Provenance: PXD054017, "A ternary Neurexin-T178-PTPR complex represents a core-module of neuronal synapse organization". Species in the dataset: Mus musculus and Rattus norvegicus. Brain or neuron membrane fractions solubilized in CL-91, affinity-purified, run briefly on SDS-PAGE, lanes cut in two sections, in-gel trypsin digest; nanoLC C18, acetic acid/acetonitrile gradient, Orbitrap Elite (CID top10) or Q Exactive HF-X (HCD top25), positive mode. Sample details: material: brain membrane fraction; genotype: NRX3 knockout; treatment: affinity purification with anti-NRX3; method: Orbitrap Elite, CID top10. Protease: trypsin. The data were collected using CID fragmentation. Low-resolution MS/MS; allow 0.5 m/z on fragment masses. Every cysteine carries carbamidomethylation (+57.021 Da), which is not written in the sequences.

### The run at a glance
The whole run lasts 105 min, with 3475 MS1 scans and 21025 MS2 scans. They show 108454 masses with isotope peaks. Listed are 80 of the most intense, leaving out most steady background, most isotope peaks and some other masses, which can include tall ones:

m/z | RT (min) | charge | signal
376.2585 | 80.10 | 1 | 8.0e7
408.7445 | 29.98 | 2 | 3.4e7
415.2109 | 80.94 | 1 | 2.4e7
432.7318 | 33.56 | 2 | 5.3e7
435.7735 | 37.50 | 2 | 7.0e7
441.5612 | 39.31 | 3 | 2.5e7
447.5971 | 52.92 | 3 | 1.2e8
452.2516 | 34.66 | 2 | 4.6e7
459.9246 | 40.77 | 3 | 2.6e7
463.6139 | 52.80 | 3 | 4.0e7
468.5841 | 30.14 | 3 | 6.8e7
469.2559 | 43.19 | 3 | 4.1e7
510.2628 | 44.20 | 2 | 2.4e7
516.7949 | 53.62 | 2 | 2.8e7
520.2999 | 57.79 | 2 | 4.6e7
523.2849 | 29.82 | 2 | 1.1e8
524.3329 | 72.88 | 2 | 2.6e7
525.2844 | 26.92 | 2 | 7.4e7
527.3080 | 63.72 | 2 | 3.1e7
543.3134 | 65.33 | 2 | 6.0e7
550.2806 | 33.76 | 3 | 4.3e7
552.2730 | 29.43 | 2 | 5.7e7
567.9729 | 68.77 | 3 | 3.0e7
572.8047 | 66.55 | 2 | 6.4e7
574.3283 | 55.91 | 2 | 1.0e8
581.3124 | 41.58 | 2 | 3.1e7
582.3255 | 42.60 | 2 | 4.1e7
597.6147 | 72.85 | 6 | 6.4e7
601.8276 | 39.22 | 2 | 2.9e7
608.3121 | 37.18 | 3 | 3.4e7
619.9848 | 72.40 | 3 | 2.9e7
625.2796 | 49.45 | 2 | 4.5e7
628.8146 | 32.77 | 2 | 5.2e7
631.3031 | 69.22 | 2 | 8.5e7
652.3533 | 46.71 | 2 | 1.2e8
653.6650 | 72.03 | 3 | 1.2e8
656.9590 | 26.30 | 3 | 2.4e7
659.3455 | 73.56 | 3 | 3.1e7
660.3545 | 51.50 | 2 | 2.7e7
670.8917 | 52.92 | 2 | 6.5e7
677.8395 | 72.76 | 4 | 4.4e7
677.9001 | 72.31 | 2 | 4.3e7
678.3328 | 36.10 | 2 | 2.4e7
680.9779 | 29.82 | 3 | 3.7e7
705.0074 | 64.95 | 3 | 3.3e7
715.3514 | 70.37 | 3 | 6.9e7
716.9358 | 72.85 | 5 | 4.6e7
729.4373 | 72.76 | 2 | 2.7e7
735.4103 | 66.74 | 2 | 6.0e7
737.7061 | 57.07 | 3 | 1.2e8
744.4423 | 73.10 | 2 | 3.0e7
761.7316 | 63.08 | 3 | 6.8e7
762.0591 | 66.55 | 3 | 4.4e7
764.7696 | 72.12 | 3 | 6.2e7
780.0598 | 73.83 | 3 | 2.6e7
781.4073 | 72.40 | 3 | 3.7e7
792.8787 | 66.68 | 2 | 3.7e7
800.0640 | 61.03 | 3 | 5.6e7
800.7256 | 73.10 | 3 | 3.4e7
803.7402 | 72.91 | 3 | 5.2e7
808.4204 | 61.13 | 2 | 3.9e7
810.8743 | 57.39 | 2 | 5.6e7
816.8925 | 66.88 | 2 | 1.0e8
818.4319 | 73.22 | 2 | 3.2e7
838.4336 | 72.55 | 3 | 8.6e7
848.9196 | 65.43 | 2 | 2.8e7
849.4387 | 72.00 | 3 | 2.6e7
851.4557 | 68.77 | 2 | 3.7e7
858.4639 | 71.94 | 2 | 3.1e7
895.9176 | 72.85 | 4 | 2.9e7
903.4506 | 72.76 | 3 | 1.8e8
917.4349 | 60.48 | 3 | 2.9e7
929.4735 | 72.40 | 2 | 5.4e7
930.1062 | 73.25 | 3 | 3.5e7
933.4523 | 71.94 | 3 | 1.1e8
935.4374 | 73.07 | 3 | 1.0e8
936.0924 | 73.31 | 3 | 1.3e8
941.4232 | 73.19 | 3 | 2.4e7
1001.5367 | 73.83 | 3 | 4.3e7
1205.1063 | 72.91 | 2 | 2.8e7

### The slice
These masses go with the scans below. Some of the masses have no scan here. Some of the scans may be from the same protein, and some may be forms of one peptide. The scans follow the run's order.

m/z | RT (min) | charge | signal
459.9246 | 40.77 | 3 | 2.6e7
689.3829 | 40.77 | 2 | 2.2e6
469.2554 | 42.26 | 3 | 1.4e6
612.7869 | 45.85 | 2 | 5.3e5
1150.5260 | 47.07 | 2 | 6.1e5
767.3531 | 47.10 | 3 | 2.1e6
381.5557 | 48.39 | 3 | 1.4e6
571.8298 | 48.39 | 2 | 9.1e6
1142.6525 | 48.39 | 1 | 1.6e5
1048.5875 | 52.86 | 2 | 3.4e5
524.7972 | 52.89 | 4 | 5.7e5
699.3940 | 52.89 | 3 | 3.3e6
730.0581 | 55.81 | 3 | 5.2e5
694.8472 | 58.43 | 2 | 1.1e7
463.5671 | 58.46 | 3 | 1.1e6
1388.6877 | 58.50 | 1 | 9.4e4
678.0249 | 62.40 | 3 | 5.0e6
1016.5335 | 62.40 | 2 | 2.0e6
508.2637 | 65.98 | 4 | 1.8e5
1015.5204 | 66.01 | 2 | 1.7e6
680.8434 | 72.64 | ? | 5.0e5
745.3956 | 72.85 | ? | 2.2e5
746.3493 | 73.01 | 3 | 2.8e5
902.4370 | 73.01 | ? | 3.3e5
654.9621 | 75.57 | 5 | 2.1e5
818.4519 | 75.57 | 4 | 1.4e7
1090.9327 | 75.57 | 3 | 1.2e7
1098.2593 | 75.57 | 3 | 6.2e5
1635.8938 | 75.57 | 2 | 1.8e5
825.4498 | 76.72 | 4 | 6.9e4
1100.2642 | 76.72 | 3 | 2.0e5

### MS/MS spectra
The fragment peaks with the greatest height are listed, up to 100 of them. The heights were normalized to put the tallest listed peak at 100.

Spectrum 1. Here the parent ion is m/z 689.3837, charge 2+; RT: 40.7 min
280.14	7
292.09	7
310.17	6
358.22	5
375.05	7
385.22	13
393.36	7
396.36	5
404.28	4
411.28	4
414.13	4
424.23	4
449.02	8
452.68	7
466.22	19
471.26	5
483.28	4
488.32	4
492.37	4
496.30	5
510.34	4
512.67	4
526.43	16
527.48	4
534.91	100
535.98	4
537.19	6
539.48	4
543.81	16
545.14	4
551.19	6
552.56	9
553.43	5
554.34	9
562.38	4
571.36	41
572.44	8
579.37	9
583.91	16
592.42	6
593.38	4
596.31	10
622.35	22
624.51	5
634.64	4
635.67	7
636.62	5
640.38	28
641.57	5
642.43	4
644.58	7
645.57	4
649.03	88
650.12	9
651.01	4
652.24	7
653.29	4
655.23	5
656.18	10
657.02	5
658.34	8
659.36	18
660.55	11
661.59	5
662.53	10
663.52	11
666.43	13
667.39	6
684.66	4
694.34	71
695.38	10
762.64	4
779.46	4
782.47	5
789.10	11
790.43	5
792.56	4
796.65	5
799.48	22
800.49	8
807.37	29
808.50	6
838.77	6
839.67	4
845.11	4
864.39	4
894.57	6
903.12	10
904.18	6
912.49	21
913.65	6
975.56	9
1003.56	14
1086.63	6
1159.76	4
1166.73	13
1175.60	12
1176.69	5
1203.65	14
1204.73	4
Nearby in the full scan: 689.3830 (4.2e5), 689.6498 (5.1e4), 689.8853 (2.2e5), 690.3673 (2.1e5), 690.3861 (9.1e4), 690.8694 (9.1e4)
Top hit: GHDRLDLPVTVR - firm
From: Rho guanine nucleotide exchange factor 2 (Arhgef2, Q60875, Mus musculus)
Fragment annotation: 571.36 [y5], 799.48 [y7 +DL], 912.49 [y8 +L], 534.91 [y9++ +R], 310.17 [b3 +GHD], 466.22 [b4 +R], 579.37 [b5 +L], 694.34 [b6 +D], 807.37 [b7 +L], 1003.56 [b9 +PV], 1203.65 [b11 +TV], 358.22 [y3-NH3], 554.34 [y5-NH3], 666.43 [y6-H2O], 782.47 [y7-NH3], 894.57 [y8-H2O], 1166.73 [y10-NH3], 292.09 [b3-H2O], 790.43 [b7-NH3], 1086.63 [b10-H2O], 779.46 [a7], 975.56 [a9], 572.44 [y5 iso1], 695.38 [b6 iso1], 800.49 [y7 iso1], 808.50 [b7 iso1], 913.65 [y8 iso1], 1204.73 [b11 iso1]

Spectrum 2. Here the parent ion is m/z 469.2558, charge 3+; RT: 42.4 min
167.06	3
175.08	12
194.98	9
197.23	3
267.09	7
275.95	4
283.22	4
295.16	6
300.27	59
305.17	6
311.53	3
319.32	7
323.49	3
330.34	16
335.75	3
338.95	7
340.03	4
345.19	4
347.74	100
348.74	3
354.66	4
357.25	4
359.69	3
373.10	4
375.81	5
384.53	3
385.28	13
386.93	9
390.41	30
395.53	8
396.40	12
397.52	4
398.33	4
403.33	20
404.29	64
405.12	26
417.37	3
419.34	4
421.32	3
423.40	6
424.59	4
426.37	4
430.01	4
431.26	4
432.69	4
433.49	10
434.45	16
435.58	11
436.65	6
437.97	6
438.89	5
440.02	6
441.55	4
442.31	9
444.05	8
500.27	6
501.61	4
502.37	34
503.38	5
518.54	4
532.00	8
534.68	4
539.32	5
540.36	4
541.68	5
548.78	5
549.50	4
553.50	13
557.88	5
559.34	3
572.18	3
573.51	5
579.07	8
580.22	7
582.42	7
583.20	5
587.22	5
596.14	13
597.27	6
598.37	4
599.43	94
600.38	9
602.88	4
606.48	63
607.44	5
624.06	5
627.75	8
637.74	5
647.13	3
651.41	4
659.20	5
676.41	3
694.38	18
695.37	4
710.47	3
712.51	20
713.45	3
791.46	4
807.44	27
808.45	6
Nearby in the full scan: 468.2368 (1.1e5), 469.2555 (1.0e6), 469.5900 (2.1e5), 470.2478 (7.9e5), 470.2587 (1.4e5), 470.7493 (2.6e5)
Compared with scan 1, the neutral mass is about 27.99 Da heavier. Shared peaks include that scan's b6 and b7. Shifted by that mass: that scan's y5 to 599.43.
Top hit: GHDRLDLPVT[Formyl]VR - good
From: Rho guanine nucleotide exchange factor 2 (Arhgef2, Q60875, Mus musculus)
Fragment annotation: 175.08 [y1 +R], 403.33 [y3 +T[Formyl]V], 502.37 [y4 +V], 599.43 [y5 +P], 300.27 [y5++], 712.51 [y6 +L], 606.48 [y10++], 694.38 [b6], 347.74 [b6++], 807.44 [b7 +L], 404.29 [b7++], 385.28 [y3-H2O], 503.38 [y4 iso1], 600.38 [y5 iso1], 695.37 [b6 iso1], 713.45 [y6 iso1], 808.45 [b7 iso1]

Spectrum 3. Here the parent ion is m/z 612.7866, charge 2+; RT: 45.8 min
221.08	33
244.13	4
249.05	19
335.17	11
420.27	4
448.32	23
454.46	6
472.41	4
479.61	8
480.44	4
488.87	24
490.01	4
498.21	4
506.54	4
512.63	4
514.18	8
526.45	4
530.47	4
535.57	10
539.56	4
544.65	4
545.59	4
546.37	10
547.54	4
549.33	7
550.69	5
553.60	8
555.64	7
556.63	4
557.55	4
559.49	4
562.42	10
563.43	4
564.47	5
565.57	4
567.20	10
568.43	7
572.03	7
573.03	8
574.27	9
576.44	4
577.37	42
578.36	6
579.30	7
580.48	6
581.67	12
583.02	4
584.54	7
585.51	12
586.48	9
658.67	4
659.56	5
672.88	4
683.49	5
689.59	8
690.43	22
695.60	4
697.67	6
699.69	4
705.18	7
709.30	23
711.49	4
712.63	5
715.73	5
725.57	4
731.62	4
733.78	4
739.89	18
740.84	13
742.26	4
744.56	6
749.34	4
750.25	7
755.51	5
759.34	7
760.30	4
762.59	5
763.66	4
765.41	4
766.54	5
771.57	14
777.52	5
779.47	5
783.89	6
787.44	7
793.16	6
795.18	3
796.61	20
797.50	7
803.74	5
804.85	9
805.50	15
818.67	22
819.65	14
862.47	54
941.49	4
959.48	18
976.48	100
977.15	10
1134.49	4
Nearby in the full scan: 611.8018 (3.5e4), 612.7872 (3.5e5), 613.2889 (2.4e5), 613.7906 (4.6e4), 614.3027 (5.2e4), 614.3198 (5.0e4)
Top hit: TFNGS[Formyl]IELCR - good
From: Rho guanine nucleotide exchange factor 2 (Arhgef2, Q60875, Mus musculus)
Fragment annotation: 335.17 [y2 +CR], 448.32 [y3 +L], 577.37 [y4 +E], 690.43 [y5 +I], 805.50 [y6 +S[Formyl]], 862.47 [y7 +G], 976.48 [y8 +N], 488.87 [y8++], 562.42 [y9++ +F], 249.05 [b2 +TF], 420.27 [b4 +NG], 777.52 [b7 +S[Formyl]IE], 787.44 [y6-H2O], 959.48 [y8-NH3], 759.34 [b7-H2O], 221.08 [a2], 578.36 [y4 iso1]

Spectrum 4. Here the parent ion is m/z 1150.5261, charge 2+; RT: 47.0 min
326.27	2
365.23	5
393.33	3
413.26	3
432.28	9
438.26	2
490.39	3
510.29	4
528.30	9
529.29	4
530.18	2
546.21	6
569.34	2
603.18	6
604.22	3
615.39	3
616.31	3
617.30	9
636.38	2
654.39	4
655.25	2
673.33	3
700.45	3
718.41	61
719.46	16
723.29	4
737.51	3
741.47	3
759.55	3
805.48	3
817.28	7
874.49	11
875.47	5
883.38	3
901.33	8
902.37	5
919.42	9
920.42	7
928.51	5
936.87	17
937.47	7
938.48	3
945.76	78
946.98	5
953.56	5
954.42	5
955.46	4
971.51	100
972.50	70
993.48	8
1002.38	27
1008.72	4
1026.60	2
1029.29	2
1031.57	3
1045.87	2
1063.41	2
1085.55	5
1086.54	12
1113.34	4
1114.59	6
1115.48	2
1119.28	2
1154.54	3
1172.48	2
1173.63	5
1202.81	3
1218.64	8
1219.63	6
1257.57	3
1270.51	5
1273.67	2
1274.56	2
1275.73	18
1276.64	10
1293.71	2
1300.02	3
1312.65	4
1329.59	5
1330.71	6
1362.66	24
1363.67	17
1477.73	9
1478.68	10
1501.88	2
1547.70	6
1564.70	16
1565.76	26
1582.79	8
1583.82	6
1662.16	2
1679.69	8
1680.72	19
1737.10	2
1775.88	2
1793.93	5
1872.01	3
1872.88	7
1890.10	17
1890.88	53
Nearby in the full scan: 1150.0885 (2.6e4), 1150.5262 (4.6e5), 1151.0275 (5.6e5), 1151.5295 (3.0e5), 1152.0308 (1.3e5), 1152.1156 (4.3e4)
Top hit: EPALPLDSDSGSCPGVTANGEAR - firm
From: Rho guanine nucleotide exchange factor 2 (Arhgef2, Q60875, Mus musculus)
Fragment annotation: 432.28 [y4], 546.21 [y5 +N], 617.30 [y6 +A], 718.41 [y7 +T], 874.49 [y9 +GV], 971.51 [y10 +P], 1218.64 [y12 +SC], 1275.73 [y13 +G], 1362.66 [y14 +S], 1477.73 [y15 +D], 1564.70 [y16 +S], 1679.69 [y17 +D], 945.76 [y19++ +PL], 1002.38 [y20++ +L], 938.48 [b9], 1329.59 [b13], 1582.79 [b16 +PGV], 528.30 [y5-H2O], 700.45 [y7-H2O], 953.56 [y10-H2O], 954.42 [y10-NH3], 1114.59 [y11-NH3], 1257.57 [y13-H2O], 1547.70 [y16-NH3], 1775.88 [y18-NH3], 1872.88 [y19-NH3], 393.33 [b4-H2O], 490.39 [b5-H2O], 805.48 [b8-H2O], 1565.76 [b16-NH3], 719.46 [y7 iso1], 875.47 [y9 iso1], 972.50 [y10 iso1], 1115.48 [y11-NH3 iso1], 1219.63 [y12 iso1], 1276.64 [y13 iso1], 1363.67 [y14 iso1], 1478.68 [y15 iso1], 1583.82 [b16 iso1]

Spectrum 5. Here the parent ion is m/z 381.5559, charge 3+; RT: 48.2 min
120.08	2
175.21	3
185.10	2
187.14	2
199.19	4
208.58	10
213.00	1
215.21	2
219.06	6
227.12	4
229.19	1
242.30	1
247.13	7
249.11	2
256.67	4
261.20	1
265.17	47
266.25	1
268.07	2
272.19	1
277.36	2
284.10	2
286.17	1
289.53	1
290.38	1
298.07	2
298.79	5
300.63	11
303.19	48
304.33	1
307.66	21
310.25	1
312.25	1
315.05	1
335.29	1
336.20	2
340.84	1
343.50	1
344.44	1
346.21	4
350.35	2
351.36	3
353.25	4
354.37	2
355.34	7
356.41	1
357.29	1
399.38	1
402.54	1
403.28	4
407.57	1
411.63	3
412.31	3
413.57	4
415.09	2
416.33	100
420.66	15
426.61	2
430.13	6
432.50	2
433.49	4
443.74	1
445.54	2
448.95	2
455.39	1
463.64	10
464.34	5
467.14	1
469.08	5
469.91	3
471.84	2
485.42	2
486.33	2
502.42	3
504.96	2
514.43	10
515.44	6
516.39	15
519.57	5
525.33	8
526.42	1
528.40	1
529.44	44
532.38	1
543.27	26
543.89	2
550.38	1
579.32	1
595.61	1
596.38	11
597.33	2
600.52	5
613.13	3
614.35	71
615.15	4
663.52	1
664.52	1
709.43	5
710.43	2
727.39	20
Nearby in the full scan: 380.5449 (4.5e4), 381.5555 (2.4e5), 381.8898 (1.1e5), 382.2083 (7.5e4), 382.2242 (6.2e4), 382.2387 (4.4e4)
Top hit: QATELALLQR - firm
From: Rho guanine nucleotide exchange factor 2 (Arhgef2, Q60875, Mus musculus)
Fragment annotation: 175.21 [y1 +R], 303.19 [y2 +Q], 416.33 [y3 +L], 208.58 [y3++], 529.44 [y4 +L], 265.17 [y4++], 600.52 [y5 +A], 300.63 [y5++], 430.13 [b4], 543.27 [b5 +L], 614.35 [b6 +A], 307.66 [b6++], 727.39 [b7 +L], 420.66 [b8++ +L], 525.33 [b5-H2O], 596.38 [b6-H2O], 709.43 [b7-H2O], 526.42 [b5-H2O iso1], 597.33 [b6-H2O iso1], 710.43 [b7-H2O iso1]

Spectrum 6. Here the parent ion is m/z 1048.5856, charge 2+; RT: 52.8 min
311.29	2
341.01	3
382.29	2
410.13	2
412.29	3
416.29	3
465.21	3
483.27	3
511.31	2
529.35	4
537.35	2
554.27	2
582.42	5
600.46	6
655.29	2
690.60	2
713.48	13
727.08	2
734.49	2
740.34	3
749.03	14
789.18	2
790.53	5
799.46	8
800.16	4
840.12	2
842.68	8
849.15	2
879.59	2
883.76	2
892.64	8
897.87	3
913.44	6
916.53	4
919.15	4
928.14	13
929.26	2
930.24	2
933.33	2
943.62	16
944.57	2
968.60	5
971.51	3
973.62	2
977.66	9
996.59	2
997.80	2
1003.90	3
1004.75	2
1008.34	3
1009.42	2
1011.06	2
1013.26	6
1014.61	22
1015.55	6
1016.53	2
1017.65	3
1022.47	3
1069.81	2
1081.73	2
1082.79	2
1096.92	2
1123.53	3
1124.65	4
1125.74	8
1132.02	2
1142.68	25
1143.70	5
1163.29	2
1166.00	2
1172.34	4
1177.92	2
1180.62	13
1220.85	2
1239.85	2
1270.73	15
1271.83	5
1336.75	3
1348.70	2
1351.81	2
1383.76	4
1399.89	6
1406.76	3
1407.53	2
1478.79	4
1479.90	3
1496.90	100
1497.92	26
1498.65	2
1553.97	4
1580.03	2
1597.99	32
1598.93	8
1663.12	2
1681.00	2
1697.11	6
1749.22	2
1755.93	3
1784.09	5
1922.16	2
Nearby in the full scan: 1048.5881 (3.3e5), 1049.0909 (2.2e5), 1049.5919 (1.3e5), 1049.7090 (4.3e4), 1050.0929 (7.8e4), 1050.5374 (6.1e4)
Against scan 5, this peptide measures about 953.51 Da heavier. Shared peaks include scan 5's y3 and y4. Shifted by that mass: scan 5's b4 to 1383.76 (b14 here), b7 to 1681.00 (b17 here).
Top hit: AAVASVTPEKQATELALLQR - firm
From: Rho guanine nucleotide exchange factor 2 (Arhgef2, Q60875, Mus musculus)
Fragment annotation: 416.29 [y3 +LQR], 529.35 [y4 +L], 713.48 [y6 +LA], 842.68 [y7 +E], 943.62 [y8 +T], 1014.61 [y9 +A], 1142.68 [y10 +Q], 1270.73 [y11 +K], 1399.89 [y12 +E], 1496.90 [y13 +P], 1597.99 [y14 +T], 799.46 [y14++], 1697.11 [y15 +V], 849.15 [y15++], 1784.09 [y16 +S], 892.64 [y16++], 928.14 [y17++ +A], 977.66 [y18++ +V], 1013.26 [y19++ +A], 1383.76 [b14], 1681.00 [b17 +LAL], 1922.16 [b19 +LQ], 996.59 [y9-H2O], 1124.65 [y10-H2O], 382.29 [b5-H2O], 749.03 [y13++ or b15++], 944.57 [y8 iso1], 1015.55 [y9 iso1], 1143.70 [y10 iso1], 1271.83 [y11 iso1], 1497.92 [y13 iso1], 1598.93 [y14 iso1]

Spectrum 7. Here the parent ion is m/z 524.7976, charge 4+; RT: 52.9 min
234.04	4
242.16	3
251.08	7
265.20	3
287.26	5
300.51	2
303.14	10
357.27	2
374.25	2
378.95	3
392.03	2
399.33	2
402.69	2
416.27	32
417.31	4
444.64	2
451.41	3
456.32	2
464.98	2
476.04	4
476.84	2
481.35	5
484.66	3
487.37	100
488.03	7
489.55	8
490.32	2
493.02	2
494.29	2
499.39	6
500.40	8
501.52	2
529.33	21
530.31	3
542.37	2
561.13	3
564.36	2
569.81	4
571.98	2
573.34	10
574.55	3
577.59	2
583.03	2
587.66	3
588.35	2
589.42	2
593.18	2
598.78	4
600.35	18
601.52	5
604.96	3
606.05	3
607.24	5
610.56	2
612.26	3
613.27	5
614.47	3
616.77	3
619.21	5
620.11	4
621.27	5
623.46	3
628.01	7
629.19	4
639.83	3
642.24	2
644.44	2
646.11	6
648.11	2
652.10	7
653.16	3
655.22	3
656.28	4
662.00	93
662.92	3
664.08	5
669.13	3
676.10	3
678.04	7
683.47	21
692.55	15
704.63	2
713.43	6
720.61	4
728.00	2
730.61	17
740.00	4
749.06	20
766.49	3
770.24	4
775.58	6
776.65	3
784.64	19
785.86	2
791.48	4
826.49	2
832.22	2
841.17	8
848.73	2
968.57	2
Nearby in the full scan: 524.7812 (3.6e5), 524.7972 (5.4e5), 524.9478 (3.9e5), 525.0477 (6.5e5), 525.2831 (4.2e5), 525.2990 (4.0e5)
Same neutral mass as scan 6, at another charge and at about the same time. Shared peaks include scan 6's y3, y4 and y6.
Top hit: AAVASVTPEKQATELALLQR - firm
From: Rho guanine nucleotide exchange factor 2 (Arhgef2, Q60875, Mus musculus)
Fragment annotation: 303.14 [y2 +QR], 416.27 [y3 +L], 529.33 [y4 +L], 713.43 [y6 +LA], 242.16 [b3 +AAV], 692.55 [b14++], 784.64 [b16++ +LA], 683.47 [b14-H2O++], 600.35 [y5 or b7], 749.06 [y13++ or b15++], 417.31 [y3 iso1], 530.31 [y4 iso1]

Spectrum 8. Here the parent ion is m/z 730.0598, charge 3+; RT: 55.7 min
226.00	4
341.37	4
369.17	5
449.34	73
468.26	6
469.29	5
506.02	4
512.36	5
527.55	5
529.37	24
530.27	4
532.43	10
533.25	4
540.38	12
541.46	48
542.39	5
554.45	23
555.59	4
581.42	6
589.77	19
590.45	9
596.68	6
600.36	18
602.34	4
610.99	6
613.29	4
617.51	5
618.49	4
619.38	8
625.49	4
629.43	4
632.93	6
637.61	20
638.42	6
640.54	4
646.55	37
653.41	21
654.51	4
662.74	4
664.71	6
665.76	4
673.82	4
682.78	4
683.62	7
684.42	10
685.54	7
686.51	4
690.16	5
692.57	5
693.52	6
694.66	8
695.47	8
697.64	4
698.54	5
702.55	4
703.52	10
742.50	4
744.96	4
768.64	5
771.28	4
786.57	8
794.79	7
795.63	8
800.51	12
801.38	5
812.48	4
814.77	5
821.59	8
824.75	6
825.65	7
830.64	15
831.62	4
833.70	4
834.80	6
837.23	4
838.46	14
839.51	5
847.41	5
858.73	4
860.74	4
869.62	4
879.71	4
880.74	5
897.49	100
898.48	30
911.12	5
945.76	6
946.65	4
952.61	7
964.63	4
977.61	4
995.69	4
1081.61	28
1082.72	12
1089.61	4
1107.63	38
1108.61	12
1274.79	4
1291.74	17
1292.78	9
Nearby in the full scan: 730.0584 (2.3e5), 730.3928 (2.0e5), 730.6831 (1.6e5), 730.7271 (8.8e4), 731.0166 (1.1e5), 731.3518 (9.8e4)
Top hit: RQLAALGQNEPLPAEAPWAR - firm
From: Rho guanine nucleotide exchange factor 2 (Arhgef2, Q60875, Mus musculus)
Fragment annotation: 529.37 [y4], 600.36 [y5 +A], 800.51 [y7 +AE], 897.49 [y8 +P], 449.34 [y8++], 1107.63 [y10 +PL], 554.45 [y10++], 540.38 [b5], 653.41 [b6 +L], 838.46 [b8 +GQ], 1081.61 [b10 +NE], 541.46 [b10++], 589.77 [b11++ +P], 1291.74 [b12 +L], 646.55 [b12++], 830.64 [b16++], 532.43 [b10-H2O++], 637.61 [b12-H2O++], 821.59 [b16-H2O++ or b8-NH3], 530.27 [y4 iso1], 654.51 [b6 iso1], 801.38 [y7 iso1], 839.51 [b8 iso1], 898.48 [y8 iso1], 1082.72 [b10 iso1], 1108.61 [y10 iso1], 1292.78 [b12 iso1]

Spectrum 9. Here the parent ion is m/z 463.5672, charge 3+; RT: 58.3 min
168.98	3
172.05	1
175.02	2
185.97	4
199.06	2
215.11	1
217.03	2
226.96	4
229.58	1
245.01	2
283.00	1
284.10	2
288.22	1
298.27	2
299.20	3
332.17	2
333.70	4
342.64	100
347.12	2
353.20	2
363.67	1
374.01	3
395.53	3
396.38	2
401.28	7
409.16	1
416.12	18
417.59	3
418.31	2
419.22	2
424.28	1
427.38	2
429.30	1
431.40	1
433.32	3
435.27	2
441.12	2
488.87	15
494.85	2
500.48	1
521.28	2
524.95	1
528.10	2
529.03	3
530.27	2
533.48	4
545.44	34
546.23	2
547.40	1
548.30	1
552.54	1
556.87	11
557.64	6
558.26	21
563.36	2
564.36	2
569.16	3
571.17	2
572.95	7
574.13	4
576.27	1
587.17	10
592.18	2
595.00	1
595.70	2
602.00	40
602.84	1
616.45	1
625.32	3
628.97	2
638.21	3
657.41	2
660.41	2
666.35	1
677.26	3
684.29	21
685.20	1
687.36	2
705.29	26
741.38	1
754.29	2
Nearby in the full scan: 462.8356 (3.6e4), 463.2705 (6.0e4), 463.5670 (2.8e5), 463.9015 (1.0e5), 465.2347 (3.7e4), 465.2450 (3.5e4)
Top hit: LMEALFPEGPER - firm
From: Rho guanine nucleotide exchange factor 2 (Arhgef2, Q60875, Mus musculus)
Fragment annotation: 175.02 [y1 +R], 401.28 [y3 +PE], 587.17 [y5 +EG], 684.29 [y6 +P], 342.64 [y6++], 416.12 [y7++ +F], 572.95 [y10++ +EAL], 638.21 [y11++ +M], 558.26 [b5], 705.29 [b6 +F], 353.20 [b6++], 685.20 [y6 iso1]

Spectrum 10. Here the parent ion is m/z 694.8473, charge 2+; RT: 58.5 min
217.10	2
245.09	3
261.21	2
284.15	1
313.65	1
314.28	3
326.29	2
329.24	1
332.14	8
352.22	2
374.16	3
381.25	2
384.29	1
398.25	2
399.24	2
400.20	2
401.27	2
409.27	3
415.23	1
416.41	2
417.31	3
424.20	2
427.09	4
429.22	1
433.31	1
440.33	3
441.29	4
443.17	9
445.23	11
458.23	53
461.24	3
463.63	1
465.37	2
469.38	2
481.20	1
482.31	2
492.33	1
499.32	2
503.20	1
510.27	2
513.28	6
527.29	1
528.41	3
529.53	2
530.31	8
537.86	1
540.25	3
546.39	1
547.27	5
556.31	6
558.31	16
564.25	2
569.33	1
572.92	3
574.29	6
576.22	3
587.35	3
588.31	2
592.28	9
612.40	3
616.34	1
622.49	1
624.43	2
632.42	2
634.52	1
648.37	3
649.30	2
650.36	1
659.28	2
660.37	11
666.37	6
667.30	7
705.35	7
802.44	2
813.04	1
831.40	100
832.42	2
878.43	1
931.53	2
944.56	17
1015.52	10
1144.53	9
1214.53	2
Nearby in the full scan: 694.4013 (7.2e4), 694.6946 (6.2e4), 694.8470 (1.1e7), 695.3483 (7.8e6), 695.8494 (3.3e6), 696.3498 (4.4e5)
Same neutral mass as scan 9, in a different charge state and at about the same time. Recurring here: that scan's b5, b6, y3, y5 and y10++.
Top hit: LMEALFPEGPER - firm
From: Rho guanine nucleotide exchange factor 2 (Arhgef2, Q60875, Mus musculus)
Fragment annotation: 401.27 [y3 +PER], 458.23 [y4 +G], 587.35 [y5 +E], 831.40 [y7 +FP], 944.56 [y8 +L], 1015.52 [y9 +A], 1144.53 [y10 +E], 572.92 [y10++], 245.09 [b2 +LM], 374.16 [b3 +E], 445.23 [b4 +A], 558.31 [b5 +L], 705.35 [b6 +F], 931.53 [b8 +PE], 441.29 [y4-NH3], 666.37 [y6-H2O], 667.30 [y6-NH3], 427.09 [b4-H2O], 540.25 [b5-H2O], 417.31 [a4], 530.31 [a5], 588.31 [y5 iso1], 832.42 [y7 iso1]

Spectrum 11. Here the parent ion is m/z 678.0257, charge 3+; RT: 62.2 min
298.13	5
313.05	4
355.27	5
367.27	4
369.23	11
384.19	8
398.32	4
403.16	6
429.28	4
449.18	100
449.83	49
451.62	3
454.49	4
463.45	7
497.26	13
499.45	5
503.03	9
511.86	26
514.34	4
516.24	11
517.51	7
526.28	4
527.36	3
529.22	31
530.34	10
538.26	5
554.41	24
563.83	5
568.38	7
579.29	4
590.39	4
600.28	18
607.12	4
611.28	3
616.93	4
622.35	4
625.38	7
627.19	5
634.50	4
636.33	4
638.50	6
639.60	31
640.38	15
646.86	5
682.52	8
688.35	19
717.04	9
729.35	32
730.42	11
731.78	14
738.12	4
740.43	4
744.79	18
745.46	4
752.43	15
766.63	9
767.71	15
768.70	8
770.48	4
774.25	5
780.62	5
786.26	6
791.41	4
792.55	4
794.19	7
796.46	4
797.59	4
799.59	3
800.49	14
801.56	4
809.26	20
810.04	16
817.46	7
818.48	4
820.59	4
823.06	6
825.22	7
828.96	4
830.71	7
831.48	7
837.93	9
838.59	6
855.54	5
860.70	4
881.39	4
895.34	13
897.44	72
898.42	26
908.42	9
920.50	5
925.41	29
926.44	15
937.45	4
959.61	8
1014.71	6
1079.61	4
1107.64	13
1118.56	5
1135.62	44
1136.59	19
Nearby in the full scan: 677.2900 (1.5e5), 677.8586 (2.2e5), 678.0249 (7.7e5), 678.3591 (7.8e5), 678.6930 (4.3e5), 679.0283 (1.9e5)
Against scan 8, the neutral mass is about 156.10 Da lighter. Shared peaks include scan 8's y4, y5, y7, y8, y8++ and y10. Moved by the same mass, divided by the ion's charge: scan 8's b5 to 384.19 (b4 here), b6 to 497.26 (b5 here), b10 to 925.41 (b9 here), b11++ to 511.86 (b10++ here), b12 to 1135.62 (b11 here).
Top hit: QLAALGQNEPLPAEAPWAR - firm
From: Rho guanine nucleotide exchange factor 2 (Arhgef2, Q60875, Mus musculus)
Fragment annotation: 529.22 [y4], 600.28 [y5 +A], 729.35 [y6 +E], 800.49 [y7 +A], 897.44 [y8 +P], 449.18 [y8++], 1107.64 [y10 +PL], 384.19 [b4], 497.26 [b5 +L], 796.46 [b8 +GQN], 925.41 [b9 +E], 511.86 [b10++ +P], 1135.62 [b11 +L], 717.04 [b14++ +PAE], 752.43 [b15++ +A], 908.42 [b9-NH3], 554.41 [y10++ or b6], 530.34 [y4 iso1], 730.42 [y6 iso1], 801.56 [y7 iso1], 898.42 [y8 iso1], 926.44 [b9 iso1], 1136.59 [b11 iso1]

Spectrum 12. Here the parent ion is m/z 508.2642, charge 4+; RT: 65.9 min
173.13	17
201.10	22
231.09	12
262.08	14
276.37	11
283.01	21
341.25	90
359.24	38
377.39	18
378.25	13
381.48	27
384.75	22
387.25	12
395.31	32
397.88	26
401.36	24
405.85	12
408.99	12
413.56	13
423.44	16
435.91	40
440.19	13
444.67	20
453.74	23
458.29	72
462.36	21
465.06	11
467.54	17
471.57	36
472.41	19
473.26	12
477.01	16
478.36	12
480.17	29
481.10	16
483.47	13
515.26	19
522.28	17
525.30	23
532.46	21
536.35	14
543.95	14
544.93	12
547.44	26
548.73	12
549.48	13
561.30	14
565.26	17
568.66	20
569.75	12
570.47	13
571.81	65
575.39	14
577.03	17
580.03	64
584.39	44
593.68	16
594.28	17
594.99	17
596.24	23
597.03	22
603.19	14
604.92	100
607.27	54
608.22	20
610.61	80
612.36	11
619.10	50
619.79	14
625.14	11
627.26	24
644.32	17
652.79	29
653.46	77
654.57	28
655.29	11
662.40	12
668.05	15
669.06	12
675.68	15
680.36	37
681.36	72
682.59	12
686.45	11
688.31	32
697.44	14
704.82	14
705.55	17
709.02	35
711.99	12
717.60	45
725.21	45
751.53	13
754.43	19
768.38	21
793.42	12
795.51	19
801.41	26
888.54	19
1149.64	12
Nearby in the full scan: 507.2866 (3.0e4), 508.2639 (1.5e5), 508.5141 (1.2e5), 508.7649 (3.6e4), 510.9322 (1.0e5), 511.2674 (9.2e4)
Top hit: SLPAGDALYLSFNPPQPSR - firm
From: Rho guanine nucleotide exchange factor 2 (Arhgef2, Q60875, Mus musculus)
Fragment annotation: 262.08 [y2 +SR], 359.24 [y3 +P], 584.39 [y5 +PQ], 681.36 [y6 +P], 795.51 [y7 +N], 515.26 [y9++ +SF], 571.81 [y10++ +L], 653.46 [y11++ +Y], 201.10 [b2 +SL], 612.36 [b7], 725.21 [b8 +L], 888.54 [b9 +Y], 444.67 [b9++], 675.68 [b13++], 594.28 [b7-H2O], 435.91 [b9-H2O++], 173.13 [a2]

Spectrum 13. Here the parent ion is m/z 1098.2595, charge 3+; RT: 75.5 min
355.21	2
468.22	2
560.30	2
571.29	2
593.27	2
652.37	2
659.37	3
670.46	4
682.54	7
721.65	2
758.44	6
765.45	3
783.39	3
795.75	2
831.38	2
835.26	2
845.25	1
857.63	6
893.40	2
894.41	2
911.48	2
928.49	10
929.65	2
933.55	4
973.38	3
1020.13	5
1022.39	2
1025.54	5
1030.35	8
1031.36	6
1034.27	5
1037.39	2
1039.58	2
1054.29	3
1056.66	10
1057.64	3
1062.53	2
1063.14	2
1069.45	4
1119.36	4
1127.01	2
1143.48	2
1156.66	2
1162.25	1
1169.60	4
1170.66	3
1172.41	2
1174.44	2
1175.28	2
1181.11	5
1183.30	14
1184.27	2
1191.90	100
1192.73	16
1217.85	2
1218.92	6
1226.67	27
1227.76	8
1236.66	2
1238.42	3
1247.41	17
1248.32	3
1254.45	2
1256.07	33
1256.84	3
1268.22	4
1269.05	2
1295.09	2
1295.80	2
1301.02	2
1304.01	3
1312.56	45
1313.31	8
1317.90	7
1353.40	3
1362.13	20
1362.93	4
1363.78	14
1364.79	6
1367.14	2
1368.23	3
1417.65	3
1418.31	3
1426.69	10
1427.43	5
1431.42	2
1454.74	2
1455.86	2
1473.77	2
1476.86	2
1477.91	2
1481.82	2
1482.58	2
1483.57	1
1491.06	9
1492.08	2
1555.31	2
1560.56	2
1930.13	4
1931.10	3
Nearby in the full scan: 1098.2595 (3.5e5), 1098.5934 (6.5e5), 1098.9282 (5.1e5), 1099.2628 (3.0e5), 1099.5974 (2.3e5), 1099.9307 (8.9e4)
Top hit: no peptide assigned

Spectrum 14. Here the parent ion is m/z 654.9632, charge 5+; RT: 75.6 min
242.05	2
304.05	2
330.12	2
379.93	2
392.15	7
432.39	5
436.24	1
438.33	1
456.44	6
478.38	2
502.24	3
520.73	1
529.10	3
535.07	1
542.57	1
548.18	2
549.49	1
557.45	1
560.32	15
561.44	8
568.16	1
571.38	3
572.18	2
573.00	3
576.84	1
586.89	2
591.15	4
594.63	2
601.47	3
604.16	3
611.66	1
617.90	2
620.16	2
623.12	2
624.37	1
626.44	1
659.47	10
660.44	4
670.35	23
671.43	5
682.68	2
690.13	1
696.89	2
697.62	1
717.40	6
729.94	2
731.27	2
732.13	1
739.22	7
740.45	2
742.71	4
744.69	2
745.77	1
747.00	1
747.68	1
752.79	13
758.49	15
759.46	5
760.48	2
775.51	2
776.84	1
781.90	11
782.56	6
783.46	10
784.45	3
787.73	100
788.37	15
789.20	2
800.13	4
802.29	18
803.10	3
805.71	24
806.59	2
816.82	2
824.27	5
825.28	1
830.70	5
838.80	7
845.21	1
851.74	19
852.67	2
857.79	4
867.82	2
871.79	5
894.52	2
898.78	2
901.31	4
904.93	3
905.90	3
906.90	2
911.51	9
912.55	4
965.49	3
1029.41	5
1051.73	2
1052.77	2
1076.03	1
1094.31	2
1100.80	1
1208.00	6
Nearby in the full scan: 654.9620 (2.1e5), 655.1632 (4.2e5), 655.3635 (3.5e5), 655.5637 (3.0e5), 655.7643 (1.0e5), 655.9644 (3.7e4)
Top hit: SPQEEVLQPLINLYGLLHGLQAVVVQQER - firm
From: Rho guanine nucleotide exchange factor 2 (Arhgef2, Q60875, Mus musculus)
Fragment annotation: 432.39 [y3 +QER], 560.32 [y4 +Q], 659.47 [y5 +V], 758.49 [y6 +V], 787.73 [y21+++], 571.38 [b5], 670.35 [b6 +V], 783.46 [b7 +L], 911.51 [b8 +Q], 660.44 [y5 iso1], 671.43 [b6 iso1], 759.46 [y6 iso1], 784.45 [b7 iso1], 912.55 [b8 iso1]

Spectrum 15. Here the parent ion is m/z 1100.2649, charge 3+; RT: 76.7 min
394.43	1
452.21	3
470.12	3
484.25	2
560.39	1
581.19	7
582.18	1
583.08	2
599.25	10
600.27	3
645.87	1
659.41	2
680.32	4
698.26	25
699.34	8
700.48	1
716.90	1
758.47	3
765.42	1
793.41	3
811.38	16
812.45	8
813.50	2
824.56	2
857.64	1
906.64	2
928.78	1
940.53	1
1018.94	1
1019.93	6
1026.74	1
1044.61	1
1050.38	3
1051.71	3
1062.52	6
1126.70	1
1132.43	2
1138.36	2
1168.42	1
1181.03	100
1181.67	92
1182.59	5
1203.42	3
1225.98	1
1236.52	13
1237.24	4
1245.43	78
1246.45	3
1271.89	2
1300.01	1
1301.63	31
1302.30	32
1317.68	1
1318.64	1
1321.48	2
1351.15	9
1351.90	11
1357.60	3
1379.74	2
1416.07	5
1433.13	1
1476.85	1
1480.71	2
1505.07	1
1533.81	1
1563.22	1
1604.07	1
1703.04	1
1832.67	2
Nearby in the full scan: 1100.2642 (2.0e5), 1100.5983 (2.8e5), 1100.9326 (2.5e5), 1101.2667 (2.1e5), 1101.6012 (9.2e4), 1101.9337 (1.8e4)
Compared with scan 14, this peptide measures about 27.99 Da heavier. The peaks in common include scan 14's y5 and y6. Moved by the same mass: scan 14's b5 to 599.25, b6 to 698.26, b7 to 811.38.
Top hit: [Formyl]-SPQEEVLQPLINLYGLLHGLQAVVVQQER - fair or S[Formyl]PQEEVLQPLINLYGLLHGLQAVVVQQER - speculative
From: Rho guanine nucleotide exchange factor 2 (Arhgef2, Q60875, Mus musculus)
Fragment annotation (best match): 659.41 [y5], 758.47 [y6 +V], 1181.03 [y21++], 1301.63 [y23++ +LQ], 1351.15 [y24++ +V], 470.12 [b4], 599.25 [b5 +E], 698.26 [b6 +V], 811.38 [b7 +L], 1236.52 [y22-NH3++], 452.21 [b4-H2O], 581.19 [b5-H2O], 680.32 [b6-H2O], 793.41 [b7-H2O], 582.18 [b5-H2O iso1], 600.27 [b5 iso1], 699.34 [b6 iso1], 812.45 [b7 iso1]

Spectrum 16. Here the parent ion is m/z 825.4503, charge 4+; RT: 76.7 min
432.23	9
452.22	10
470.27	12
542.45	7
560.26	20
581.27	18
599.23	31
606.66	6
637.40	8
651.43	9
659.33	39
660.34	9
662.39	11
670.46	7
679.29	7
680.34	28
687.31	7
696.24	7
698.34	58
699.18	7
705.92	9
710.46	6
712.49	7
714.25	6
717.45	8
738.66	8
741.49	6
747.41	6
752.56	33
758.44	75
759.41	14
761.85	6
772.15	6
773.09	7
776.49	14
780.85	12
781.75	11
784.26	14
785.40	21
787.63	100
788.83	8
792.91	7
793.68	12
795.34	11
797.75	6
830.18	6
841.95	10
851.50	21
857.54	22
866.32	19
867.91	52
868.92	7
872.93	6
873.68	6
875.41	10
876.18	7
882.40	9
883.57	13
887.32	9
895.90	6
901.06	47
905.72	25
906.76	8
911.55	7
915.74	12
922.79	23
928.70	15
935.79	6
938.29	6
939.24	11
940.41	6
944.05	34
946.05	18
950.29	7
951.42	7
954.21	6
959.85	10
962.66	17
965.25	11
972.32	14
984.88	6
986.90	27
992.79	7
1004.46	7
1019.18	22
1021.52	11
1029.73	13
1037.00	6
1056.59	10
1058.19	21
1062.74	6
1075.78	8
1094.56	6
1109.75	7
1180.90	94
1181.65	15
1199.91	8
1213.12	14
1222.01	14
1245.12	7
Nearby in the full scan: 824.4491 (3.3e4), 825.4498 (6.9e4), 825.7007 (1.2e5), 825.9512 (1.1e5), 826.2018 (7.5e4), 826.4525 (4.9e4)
Top hit: [Formyl]-SPQEEVLQPLINLYGLLHGLQAVVVQQER - tentative or S[Formyl]PQEEVLQPLINLYGLLHGLQAVVVQQER - tentative
From: Rho guanine nucleotide exchange factor 2 (Arhgef2, Q60875, Mus musculus)
Fragment annotation (best match): 432.23 [y3 +QER], 560.26 [y4 +Q], 659.33 [y5 +V], 758.44 [y6 +V], 857.54 [y7 +V], 1056.59 [y9 +QA], 905.72 [y16++], 1019.18 [y18++ +NL], 1075.78 [y19++ +I], 1180.90 [y21++ +PL], 787.63 [y21+++], 867.91 [y23+++ +LQ], 901.06 [y24+++ +V], 944.05 [y25+++ +E], 470.27 [b4], 599.23 [b5 +E], 698.34 [b6 +V], 1222.01 [b22++], 452.22 [b4-H2O], 581.27 [b5-H2O], 680.34 [b6-H2O], 660.34 [y5 iso1], 699.18 [b6 iso1], 759.41 [y6 iso1]

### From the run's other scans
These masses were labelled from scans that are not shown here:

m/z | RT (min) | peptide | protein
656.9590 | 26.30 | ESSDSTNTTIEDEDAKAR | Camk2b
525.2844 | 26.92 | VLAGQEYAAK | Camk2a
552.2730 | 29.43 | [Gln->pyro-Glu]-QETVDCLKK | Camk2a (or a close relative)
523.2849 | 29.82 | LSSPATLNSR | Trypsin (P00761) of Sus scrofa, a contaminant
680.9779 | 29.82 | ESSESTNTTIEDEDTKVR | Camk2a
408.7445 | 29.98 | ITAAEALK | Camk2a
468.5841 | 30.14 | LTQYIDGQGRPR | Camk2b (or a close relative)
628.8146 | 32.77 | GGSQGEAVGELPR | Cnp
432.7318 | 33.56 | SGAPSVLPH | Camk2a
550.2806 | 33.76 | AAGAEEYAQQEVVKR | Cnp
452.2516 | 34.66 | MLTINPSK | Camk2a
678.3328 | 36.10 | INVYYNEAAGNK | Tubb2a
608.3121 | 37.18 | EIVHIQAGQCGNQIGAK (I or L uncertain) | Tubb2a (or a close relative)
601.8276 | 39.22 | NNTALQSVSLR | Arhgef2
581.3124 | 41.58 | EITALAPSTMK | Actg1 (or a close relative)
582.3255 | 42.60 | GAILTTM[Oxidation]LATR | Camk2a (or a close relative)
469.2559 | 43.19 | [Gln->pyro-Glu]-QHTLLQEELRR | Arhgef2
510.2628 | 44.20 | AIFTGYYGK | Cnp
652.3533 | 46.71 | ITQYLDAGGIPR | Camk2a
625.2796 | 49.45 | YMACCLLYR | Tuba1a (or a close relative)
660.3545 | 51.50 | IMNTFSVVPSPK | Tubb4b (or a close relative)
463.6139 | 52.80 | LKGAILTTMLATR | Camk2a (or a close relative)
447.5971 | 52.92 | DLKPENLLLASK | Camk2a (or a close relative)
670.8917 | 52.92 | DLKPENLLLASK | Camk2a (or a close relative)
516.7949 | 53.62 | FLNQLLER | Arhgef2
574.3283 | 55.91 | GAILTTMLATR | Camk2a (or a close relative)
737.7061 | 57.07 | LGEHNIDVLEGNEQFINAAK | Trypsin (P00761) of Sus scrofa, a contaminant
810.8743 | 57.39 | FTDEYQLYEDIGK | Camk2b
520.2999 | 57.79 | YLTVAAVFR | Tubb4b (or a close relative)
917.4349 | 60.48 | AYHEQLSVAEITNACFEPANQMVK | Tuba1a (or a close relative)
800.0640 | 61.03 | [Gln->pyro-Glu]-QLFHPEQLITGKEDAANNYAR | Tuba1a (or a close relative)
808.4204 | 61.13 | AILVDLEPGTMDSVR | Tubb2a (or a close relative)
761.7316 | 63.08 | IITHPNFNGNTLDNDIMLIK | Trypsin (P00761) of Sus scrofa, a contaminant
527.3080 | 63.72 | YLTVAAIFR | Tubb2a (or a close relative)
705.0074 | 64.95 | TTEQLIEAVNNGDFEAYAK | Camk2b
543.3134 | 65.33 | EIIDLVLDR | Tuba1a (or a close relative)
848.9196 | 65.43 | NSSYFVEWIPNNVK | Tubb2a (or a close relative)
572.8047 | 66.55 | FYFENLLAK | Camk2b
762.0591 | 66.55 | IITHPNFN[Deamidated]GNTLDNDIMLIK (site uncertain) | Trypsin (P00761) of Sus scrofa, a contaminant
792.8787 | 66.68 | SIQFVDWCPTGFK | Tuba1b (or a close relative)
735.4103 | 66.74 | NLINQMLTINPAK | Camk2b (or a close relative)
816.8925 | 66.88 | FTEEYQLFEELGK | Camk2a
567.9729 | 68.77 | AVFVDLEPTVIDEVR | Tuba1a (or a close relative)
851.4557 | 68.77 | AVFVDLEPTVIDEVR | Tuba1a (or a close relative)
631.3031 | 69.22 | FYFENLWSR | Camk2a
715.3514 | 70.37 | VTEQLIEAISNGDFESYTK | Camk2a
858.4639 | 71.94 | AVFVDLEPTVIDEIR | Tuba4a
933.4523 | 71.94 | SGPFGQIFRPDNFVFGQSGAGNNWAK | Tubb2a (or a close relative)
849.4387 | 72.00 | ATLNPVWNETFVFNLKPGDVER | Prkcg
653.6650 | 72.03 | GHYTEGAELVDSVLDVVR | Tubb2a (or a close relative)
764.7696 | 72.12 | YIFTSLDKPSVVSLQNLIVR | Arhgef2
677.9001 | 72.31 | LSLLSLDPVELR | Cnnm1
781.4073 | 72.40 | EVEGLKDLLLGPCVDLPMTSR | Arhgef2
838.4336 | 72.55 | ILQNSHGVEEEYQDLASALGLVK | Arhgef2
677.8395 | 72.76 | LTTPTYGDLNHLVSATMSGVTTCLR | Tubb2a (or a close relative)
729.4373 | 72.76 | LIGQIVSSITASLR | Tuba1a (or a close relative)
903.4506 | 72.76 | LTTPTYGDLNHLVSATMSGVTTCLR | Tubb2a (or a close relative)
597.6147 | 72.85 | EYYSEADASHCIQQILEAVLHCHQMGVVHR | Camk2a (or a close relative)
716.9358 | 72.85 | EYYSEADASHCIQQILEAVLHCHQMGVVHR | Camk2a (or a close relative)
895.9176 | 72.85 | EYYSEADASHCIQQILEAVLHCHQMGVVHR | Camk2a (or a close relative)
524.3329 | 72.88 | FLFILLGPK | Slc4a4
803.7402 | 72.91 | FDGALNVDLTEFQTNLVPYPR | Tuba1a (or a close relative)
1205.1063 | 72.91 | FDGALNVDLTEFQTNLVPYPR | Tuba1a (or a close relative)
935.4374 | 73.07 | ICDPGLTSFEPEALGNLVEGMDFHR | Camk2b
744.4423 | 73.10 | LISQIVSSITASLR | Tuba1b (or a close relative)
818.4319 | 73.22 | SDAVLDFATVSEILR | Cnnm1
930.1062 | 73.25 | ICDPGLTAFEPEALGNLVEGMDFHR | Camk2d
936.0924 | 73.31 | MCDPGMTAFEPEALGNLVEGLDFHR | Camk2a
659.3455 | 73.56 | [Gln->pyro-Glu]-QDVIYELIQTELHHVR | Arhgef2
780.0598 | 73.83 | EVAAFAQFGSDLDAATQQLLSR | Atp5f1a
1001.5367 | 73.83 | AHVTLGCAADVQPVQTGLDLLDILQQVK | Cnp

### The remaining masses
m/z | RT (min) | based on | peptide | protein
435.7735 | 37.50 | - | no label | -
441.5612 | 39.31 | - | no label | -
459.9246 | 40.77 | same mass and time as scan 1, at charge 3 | GHDRLDLPVTVR | Arhgef2
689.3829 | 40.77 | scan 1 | GHDRLDLPVTVR | Arhgef2
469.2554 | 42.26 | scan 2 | GHDRLDLPVT[Formyl]VR | Arhgef2
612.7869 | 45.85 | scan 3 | TFNGS[Formyl]IELCR | Arhgef2
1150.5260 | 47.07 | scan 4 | EPALPLDSDSGSCPGVTANGEAR | Arhgef2
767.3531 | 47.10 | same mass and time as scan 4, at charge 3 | EPALPLDSDSGSCPGVTANGEAR | Arhgef2
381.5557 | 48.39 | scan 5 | QATELALLQR | Arhgef2
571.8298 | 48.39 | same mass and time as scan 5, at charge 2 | QATELALLQR | Arhgef2
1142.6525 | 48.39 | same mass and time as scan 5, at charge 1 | QATELALLQR | Arhgef2
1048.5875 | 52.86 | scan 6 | AAVASVTPEKQATELALLQR | Arhgef2
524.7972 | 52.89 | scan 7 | AAVASVTPEKQATELALLQR | Arhgef2
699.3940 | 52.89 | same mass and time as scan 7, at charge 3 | AAVASVTPEKQATELALLQR | Arhgef2
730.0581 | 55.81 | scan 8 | RQLAALGQNEPLPAEAPWAR | Arhgef2
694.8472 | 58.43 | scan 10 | LMEALFPEGPER | Arhgef2
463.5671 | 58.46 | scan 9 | LMEALFPEGPER | Arhgef2
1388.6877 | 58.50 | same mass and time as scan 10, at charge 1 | LMEALFPEGPER | Arhgef2
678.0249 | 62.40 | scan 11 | QLAALGQNEPLPAEAPWAR | Arhgef2
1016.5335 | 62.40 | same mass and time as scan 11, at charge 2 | QLAALGQNEPLPAEAPWAR | Arhgef2
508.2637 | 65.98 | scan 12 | SLPAGDALYLSFNPPQPSR | Arhgef2
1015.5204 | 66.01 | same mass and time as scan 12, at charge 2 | SLPAGDALYLSFNPPQPSR | Arhgef2
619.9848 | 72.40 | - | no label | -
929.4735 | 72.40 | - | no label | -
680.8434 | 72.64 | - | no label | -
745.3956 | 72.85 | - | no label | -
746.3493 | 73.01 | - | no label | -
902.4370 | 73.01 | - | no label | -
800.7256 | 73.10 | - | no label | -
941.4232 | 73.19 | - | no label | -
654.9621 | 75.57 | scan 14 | SPQEEVLQPLINLYGLLHGLQAVVVQQER | Arhgef2
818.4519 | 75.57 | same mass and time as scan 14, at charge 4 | SPQEEVLQPLINLYGLLHGLQAVVVQQER | Arhgef2
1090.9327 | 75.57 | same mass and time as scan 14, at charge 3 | SPQEEVLQPLINLYGLLHGLQAVVVQQER | Arhgef2
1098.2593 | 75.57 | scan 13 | no label | -
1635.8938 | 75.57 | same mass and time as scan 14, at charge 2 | SPQEEVLQPLINLYGLLHGLQAVVVQQER | Arhgef2
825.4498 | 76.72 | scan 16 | [Formyl]-SPQEEVLQPLINLYGLLHGLQAVVVQQER (site uncertain) | Arhgef2
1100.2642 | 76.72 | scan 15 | [Formyl]-SPQEEVLQPLINLYGLLHGLQAVVVQQER (site uncertain) | Arhgef2
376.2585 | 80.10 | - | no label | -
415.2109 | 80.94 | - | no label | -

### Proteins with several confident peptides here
- Scans 1, 2, 3, 4, 5, 6, 7, 8, 9, 10, 11, 12, 14, 15 and 16: 10 peptides of Rho guanine nucleotide exchange factor 2 (Arhgef2, Q60875, Mus musculus). These scans cover residues 683-715, 732-772, 789-808, 857-876 and 885-915 of its 985 residues.